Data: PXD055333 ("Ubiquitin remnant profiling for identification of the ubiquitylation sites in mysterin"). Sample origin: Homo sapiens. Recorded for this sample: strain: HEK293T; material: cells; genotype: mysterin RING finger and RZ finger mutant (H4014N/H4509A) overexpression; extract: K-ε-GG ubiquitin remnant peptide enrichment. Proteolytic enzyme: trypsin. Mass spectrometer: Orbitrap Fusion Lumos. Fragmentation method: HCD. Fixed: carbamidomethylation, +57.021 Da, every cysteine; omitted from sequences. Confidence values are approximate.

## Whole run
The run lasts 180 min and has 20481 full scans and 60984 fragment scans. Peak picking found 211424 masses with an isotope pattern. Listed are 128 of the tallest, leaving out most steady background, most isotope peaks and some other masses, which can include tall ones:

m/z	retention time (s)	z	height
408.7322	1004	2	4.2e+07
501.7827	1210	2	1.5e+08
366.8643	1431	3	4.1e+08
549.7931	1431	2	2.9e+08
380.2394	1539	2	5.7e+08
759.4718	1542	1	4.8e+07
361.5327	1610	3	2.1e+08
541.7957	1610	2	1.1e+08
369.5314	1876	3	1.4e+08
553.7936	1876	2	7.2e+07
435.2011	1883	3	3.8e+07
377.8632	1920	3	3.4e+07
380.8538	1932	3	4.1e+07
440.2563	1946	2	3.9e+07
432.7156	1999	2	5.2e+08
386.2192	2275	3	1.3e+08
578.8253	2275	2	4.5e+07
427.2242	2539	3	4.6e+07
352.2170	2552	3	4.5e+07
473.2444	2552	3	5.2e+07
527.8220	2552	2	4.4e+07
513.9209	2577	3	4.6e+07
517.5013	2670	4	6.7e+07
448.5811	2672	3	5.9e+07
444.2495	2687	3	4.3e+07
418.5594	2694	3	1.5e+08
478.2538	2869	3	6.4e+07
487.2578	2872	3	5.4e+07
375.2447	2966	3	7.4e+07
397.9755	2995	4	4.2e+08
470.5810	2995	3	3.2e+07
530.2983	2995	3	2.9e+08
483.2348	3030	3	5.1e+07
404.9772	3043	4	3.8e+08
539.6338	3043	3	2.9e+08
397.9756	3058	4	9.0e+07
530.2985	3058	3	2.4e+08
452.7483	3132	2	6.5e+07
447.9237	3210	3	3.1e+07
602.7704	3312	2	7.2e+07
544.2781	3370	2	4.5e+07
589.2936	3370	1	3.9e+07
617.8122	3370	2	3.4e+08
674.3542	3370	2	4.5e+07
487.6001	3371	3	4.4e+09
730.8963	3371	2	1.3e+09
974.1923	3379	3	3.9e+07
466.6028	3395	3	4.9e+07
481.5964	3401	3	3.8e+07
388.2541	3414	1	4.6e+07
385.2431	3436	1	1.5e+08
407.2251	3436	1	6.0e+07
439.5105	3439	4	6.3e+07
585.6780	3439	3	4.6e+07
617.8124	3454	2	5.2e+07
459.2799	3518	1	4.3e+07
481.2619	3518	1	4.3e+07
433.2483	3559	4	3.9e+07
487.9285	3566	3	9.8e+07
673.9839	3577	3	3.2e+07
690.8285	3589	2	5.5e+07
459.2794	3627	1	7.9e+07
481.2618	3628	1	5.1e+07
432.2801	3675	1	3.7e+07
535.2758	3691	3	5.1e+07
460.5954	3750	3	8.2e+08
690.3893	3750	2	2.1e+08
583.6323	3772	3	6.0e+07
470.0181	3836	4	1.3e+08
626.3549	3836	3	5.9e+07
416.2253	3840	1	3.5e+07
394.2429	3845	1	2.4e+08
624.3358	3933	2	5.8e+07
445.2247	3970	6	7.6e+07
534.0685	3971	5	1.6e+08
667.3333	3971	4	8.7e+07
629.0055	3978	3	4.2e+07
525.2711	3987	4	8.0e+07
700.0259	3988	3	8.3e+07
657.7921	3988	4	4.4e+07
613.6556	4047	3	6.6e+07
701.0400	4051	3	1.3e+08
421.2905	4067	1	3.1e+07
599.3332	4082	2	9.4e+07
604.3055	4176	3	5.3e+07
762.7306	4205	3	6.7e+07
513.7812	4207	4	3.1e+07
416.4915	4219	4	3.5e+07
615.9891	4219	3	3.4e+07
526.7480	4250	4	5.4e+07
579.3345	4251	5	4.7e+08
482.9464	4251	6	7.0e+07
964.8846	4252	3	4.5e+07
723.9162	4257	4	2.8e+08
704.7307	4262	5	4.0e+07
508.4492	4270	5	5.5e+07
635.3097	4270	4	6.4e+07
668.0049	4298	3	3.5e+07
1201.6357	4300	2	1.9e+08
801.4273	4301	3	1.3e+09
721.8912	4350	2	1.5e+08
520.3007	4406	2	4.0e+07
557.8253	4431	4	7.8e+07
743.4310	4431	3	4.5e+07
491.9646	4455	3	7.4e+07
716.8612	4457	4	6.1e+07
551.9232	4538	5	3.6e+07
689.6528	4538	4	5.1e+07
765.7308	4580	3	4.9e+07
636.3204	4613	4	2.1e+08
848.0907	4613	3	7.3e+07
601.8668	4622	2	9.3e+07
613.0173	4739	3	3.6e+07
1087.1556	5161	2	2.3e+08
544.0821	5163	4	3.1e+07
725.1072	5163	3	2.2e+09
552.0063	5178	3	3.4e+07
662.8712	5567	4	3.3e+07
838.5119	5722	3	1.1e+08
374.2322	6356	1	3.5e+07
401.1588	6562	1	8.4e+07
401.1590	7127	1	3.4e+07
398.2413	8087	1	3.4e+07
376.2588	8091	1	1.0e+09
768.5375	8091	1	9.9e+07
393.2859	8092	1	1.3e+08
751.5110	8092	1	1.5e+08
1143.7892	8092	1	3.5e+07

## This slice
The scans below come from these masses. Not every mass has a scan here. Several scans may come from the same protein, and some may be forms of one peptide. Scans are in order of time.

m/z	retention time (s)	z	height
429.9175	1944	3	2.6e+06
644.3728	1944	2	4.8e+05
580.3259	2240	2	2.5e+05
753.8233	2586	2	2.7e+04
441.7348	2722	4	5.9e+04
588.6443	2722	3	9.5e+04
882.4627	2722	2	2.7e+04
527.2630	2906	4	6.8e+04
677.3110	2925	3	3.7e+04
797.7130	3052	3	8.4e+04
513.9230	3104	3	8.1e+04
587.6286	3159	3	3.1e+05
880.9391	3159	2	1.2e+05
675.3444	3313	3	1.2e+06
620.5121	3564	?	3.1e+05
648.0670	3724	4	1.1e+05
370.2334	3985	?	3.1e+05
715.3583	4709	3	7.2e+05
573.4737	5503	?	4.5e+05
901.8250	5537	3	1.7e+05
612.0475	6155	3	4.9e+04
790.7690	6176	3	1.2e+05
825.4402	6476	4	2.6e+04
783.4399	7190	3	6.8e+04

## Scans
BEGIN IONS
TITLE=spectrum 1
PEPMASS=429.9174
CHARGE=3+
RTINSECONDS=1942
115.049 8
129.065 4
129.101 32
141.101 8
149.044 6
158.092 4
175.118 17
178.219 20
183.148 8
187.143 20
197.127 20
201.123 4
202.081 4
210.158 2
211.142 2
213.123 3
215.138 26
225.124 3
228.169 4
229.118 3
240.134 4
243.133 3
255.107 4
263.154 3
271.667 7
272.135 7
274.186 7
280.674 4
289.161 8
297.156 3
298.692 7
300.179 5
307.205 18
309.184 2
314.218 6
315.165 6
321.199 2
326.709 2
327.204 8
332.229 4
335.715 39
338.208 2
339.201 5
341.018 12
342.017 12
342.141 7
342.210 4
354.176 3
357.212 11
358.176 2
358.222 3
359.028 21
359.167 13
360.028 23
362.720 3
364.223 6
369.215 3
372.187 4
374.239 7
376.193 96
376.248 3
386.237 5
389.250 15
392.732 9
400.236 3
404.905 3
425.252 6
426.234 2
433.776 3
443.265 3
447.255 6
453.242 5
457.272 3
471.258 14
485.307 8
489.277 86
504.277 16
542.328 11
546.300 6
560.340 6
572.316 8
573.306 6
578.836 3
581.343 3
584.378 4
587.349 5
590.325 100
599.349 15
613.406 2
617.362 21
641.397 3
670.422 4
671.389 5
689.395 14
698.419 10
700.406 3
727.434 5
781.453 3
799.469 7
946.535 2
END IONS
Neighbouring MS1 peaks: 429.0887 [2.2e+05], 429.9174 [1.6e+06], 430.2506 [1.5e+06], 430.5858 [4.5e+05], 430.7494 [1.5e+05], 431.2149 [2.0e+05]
Proposed peptide: KVEK[GG]VTISNR - confident
Annotation:
590.325	y5
376.193	y3
489.277	y4
215.138	internal-TI
187.143	internal-TI-CO
197.127	internal-TI-H2O
175.118	y1
599.349	b4
471.258	internal-VEK[GG]
689.395	y6
359.167	y3-NH3
357.212	b3
698.419	b5
572.316	y5-H2O
289.161	y2
272.135	y2-NH3
799.469	b6
315.165	internal-ISN
314.218	internal-K[GG]V-CO
453.242	internal-VEK[GG]-H2O
300.179	b4++
339.201	b3-H2O
372.187	internal-EK[GG]
158.092	y1-NH3
202.081	internal-SN
228.169	b2
670.422	a5
342.210	internal-K[GG]V
201.123	internal-VT
229.118	internal-VE
781.453	b6-H2O
400.236	b6++
297.156	internal-ISN-H2O
354.176	internal-EK[GG]-H2O
581.343	b4-H2O
210.158	b2-H2O
211.142	b2-NH3

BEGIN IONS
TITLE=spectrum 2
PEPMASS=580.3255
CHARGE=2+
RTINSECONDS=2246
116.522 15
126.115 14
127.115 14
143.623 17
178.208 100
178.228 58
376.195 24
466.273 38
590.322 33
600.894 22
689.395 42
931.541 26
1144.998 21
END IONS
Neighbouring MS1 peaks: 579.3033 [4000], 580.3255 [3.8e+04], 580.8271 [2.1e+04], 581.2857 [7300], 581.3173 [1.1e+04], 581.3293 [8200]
Against scan 1, the neutral mass is about 128.09 Da lighter. The peaks in common include that scan's y3, y5 and y6.
Proposed peptide: VEK[GG]VTISNR - confident
Annotation:
689.395	y6
466.273	y7++
590.322	y5
931.541	y7
376.195	y3

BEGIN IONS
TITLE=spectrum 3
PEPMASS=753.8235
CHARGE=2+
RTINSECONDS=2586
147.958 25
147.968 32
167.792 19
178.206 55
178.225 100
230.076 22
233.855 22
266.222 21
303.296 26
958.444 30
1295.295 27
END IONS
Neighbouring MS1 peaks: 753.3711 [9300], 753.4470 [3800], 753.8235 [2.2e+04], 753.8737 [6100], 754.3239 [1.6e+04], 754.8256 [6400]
Proposed peptide: DNSTMGYMM[Oxidation]AK[GG]K - unlikely; else DNSTMGYM[Oxidation]MAK[GG]K - unlikely
The peaks do not settle the modification site.
Annotation under the best match:
958.444	y7
230.076	b2

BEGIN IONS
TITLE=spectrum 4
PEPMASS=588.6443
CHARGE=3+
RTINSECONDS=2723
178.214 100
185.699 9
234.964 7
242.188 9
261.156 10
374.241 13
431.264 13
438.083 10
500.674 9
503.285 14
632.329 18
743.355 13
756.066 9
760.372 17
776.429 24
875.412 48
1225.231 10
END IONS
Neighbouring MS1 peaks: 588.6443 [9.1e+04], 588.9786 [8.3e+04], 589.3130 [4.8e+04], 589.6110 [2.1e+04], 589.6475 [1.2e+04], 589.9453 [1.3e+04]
Proposed peptide: IKEK[GG]YIDQEELNK - probable; else IK[GG]EKYIDQEELNK - unlikely
The peaks do not settle the modification site.
Annotation under the best match:
875.412	y7
776.429	b5
632.329	y5
760.372	y6
503.285	y4
743.355	y6-NH3
374.241	y3
261.156	y2
242.188	b2

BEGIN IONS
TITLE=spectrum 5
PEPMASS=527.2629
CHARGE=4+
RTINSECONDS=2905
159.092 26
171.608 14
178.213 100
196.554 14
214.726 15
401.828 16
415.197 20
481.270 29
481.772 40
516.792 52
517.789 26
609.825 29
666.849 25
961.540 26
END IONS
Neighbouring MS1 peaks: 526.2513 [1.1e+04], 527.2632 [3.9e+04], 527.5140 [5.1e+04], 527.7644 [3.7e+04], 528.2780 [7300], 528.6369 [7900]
Proposed peptide: QQTDMAVNWAGGLHHAK[GG]K - possible; else QQTDMAVNWAGGLHHAKK[GG] - unlikely
The peaks do not settle the modification site.
Annotation under the best match:
516.792	y9++
609.825	y10++
481.270	y8++
961.540	y8
159.092	immonium W
666.849	y11++

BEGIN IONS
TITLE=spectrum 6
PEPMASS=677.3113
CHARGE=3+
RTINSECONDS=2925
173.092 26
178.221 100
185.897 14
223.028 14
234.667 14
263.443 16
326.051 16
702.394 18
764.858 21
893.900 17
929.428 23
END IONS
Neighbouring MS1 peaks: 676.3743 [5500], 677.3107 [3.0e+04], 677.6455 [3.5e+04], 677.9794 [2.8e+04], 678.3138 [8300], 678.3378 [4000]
Proposed peptide: ATAEEMTK[GG]YHSDEYIK - possible; else ATAEEMTKYHSDEYIK[GG] - unlikely
The peaks do not settle the modification site.
Annotation under the best match:
173.092	b2
929.428	y14++
764.858	y11++
893.900	y13++

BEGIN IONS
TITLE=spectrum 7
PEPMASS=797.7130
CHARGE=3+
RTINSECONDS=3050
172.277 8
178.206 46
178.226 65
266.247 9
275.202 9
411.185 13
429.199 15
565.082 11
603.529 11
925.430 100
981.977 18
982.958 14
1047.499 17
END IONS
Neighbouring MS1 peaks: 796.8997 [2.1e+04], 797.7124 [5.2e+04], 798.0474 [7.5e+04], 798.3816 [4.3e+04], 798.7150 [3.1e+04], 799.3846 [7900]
Proposed peptide: EGLELPEDEEEKKK[GG]MEESK - unlikely; else EGLELPEDEEEKK[GG]KMEESK - unlikely; else EGLELPEDEEEK[GG]KKMEESK - unlikely
The peaks do not settle the modification site.
Annotation under the best match:
925.430	y14++
981.977	y15++
429.199	b4
411.185	b4-H2O

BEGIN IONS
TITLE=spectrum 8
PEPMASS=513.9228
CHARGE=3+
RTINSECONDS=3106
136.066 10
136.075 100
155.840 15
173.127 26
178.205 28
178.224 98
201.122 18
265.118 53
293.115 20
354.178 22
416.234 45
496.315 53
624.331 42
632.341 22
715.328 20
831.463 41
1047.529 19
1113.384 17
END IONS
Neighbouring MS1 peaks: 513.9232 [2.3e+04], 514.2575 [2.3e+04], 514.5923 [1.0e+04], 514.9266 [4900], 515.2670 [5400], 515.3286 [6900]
Proposed peptide: YESLTDPSKLDSGK - possible
Annotation:
136.075	immonium Y
265.118	a2
416.234	y8++
624.331	y12++
831.463	y8
293.115	b2
1047.529	y10

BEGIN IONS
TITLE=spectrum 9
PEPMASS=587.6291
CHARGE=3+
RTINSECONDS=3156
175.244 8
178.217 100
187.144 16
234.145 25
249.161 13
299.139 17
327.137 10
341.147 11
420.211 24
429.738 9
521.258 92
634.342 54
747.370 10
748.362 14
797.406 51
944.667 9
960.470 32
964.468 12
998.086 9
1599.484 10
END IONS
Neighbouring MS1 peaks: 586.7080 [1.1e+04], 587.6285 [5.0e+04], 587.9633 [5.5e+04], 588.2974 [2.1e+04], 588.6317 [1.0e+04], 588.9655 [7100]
Proposed peptide: ETQK[GG]SIYYITGESK - probable
Annotation:
521.258	y5
634.342	y6
797.406	y7
960.470	y8
234.145	y2
420.211	y4
299.139	internal-YY-CO
964.468	b7
341.147	b3-H2O
327.137	internal-YY

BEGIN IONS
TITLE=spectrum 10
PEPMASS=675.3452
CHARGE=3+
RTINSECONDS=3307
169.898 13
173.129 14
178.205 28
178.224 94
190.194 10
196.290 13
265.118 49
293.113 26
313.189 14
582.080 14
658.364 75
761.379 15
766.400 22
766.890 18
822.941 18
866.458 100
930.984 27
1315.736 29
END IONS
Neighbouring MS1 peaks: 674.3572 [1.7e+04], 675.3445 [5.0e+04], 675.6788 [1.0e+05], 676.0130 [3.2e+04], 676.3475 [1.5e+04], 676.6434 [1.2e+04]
Proposed peptide: YESLTDPSKLDSGK[GG]ELK - possible; else YESLTDPSK[GG]LDSGKELK - unlikely; else YESLTDPSKLDSGKELK[GG] - unlikely
The peaks do not settle the modification site.
Annotation under the best match:
866.458	y15++
658.364	y11++
265.118	a2
930.984	y16++
293.113	b2
766.400	y13++
822.941	y14++
313.189	internal-PSK

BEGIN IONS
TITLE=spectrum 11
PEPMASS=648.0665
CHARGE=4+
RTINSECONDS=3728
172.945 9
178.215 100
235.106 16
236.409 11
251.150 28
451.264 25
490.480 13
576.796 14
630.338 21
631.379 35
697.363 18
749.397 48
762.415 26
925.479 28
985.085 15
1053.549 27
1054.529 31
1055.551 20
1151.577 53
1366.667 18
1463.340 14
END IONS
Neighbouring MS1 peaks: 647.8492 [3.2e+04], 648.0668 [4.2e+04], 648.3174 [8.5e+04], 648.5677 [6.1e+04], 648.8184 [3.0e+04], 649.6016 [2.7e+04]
Proposed peptide: LHISPSNMTNQNTPEYMEK[GG]IK - probable
Annotation:
1151.577	y8
749.397	b7
631.379	y4
1054.529	y7
925.479	y6
251.150	b2
762.415	y5
451.264	b4
1366.667	y10

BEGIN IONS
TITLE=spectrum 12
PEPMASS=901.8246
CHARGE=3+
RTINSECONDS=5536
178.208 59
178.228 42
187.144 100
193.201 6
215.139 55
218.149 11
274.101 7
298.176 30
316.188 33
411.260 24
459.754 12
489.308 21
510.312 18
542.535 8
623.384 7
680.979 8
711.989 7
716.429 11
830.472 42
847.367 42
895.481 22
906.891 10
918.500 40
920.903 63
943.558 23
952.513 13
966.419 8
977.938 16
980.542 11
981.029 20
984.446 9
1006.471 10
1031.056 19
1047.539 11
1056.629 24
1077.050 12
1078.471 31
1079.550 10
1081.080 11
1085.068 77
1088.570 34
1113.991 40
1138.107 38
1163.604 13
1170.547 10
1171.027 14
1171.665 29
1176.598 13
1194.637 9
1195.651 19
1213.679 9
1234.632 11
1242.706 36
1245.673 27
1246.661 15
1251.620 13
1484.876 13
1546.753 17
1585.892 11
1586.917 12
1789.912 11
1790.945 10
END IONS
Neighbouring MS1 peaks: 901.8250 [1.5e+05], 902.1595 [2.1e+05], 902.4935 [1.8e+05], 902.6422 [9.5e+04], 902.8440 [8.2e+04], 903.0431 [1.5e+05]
Proposed peptide: TLTIVDTGIGM[Oxidation]TK[GG]ADLINNLGTIAK - possible; else TLTLVDTGIGM[Oxidation]TK[GG]ADLINNLGTIAK - possible
Leucine and isoleucine cannot be told apart here.
Annotation under the best match:
187.144	a2
215.139	b2
830.472	y8
1138.107	y21++
1242.706	y12
1088.570	y20++
316.188	b3
298.176	b3-H2O
1171.665	y11
411.260	b4-H2O
1056.629	y10
943.558	y9
895.481	y16++
489.308	y5
1031.056	y19++
218.149	y2
716.429	y7
1585.892	y14
980.542	y18++
1079.550	y20-H2O++
1194.637	y22++
274.101	internal-DTG

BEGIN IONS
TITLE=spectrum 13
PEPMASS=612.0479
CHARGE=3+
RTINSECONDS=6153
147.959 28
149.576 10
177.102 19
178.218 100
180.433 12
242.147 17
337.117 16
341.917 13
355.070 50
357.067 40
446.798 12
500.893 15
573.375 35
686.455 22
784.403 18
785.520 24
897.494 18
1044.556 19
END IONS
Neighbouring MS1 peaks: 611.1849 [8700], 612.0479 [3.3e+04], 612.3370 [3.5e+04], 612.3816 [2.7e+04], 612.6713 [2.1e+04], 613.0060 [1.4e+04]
Proposed peptide: IQNPQILK[GG]VIATLLR - probable
Annotation:
573.375	y5
785.520	y7
686.455	y6
242.147	b2

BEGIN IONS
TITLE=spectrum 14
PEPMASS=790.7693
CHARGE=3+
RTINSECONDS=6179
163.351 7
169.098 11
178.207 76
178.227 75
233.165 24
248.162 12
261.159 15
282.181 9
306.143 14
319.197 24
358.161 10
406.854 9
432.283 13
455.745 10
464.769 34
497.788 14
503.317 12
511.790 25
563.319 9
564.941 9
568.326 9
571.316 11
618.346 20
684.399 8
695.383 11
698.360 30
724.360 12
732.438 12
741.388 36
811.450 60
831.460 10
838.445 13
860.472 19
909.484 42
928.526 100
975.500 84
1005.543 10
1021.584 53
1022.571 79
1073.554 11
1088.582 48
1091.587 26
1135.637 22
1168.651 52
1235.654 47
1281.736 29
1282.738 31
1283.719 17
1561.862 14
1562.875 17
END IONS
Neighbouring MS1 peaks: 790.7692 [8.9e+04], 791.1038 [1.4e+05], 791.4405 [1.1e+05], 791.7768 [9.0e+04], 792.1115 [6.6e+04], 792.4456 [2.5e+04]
Proposed peptide: LAK[GG]ENAPAIIFIDEIDAIATK - confident
Annotation:
975.500	y9
1022.571	b9
1088.582	y10
1235.654	y11
909.484	b8
741.388	b6
511.790	b9++
233.165	internal-IF-CO
319.197	y3
1135.637	b10
618.346	y6
860.472	y8
261.159	internal-IF
432.283	y4
838.445	b7
503.317	y5
724.360	b6-NH3
248.162	y2
169.098	internal-AP
358.161	internal-IDE
1005.543	b9-NH3
282.181	internal-PAI
568.326	b10++
Probably co-isolated: SAFLAAHIPLFLYPFLHTVSK (3+), giving b3 306.143, y5 571.316, b7 698.360, b8 811.450, y8 928.526, b10 1021.584, y9 1091.587, b11 1168.651, b12 1281.736

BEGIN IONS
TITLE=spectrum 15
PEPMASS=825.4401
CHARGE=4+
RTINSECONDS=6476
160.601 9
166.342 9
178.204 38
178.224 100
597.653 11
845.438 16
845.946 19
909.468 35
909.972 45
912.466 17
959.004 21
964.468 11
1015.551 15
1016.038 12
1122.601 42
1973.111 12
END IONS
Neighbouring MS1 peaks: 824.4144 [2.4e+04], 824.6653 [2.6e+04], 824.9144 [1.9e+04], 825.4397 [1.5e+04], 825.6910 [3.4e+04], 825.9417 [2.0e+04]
Proposed peptide: AVLTHSIQSAMHSIGGVQVLFPLFAQLDYR - possible
Annotation:
909.972	b18++ M+1
1122.601	y9
909.468	b18++
959.004	b19++
845.946	b17++ M+1
912.466	y7
845.438	b17++
1015.551	b20++

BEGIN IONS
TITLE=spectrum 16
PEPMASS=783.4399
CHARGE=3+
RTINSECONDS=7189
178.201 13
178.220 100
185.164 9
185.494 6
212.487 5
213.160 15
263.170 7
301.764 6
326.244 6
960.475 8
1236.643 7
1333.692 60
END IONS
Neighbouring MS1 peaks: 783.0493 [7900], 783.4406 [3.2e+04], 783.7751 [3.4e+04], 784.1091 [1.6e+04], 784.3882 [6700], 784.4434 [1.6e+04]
Proposed peptide: IVLFGTSALIPEVFTYFFKR - possible
Annotation:
1333.692	y10
213.160	b2
185.164	a2
1236.643	y9
326.244	b3

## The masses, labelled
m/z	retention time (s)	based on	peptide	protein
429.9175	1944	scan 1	KVEK[GG]VTISNR	HSP90AB1 (or a close relative)
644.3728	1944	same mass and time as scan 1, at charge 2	KVEK[GG]VTISNR	HSP90AB1 (or a close relative)
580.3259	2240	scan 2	VEK[GG]VTISNR	HSP90AB1 (or a close relative)
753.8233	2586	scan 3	DNSTMGYMM[Oxidation]AK[GG]K (only a guess)	HSP90AB1 (or a close relative), if the peptide is right
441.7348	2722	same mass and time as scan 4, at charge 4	IKEK[GG]YIDQEELNK (site uncertain)	HSP90AB1 (or a close relative)
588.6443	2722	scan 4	IKEK[GG]YIDQEELNK (site uncertain)	HSP90AB1 (or a close relative)
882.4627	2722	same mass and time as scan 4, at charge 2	IKEK[GG]YIDQEELNK (site uncertain)	HSP90AB1 (or a close relative)
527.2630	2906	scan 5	QQTDMAVNWAGGLHHAK[GG]K (only a guess)	HDAC2, if the peptide is right
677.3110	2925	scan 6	ATAEEMTK[GG]YHSDEYIK (only a guess)	HDAC2, if the peptide is right
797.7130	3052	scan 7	EGLELPEDEEEKKK[GG]MEESK (only a guess)	HSP90AB1 (or a close relative), if the peptide is right
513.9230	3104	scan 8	YESLTDPSKLDSGK (uncertain)	HSP90AB1 (or a close relative), if the peptide is right
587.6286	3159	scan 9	ETQK[GG]SIYYITGESK	HSP90AB1
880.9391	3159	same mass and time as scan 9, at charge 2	ETQK[GG]SIYYITGESK	HSP90AB1
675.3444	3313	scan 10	YESLTDPSKLDSGK[GG]ELK (site uncertain)	HSP90AB1 (or a close relative)
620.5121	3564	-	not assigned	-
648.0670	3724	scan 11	LHISPSNMTNQNTPEYMEK[GG]IK	HDAC2
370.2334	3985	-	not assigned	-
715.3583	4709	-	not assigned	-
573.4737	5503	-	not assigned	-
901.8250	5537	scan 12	TLTIVDTGIGM[Oxidation]TK[GG]ADLINNLGTIAK (I or L uncertain)	HSP90AB1 (or a close relative)
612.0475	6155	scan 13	IQNPQILK[GG]VIATLLR	LRBA
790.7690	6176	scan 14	LAK[GG]ENAPAIIFIDEIDAIATK	PSMC4
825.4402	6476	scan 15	AVLTHSIQSAMHSIGGVQVLFPLFAQLDYR (uncertain)	LRBA, if the peptide is right
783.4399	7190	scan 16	IVLFGTSALIPEVFTYFFKR (uncertain)	SFXN4, if the peptide is right

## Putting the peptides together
- Scans 1, 2, 4, 9, 10 and 12: 6 peptides of Heat shock protein HSP 90-beta (HSP90AB1, P08238). These scans cover residues 56-72, 83-107, 272-284, 478-491 and 574-583 of its 724 residues. 5 of the peptides could also come from a close relative. Scans 3, 7 and 8 may belong here too.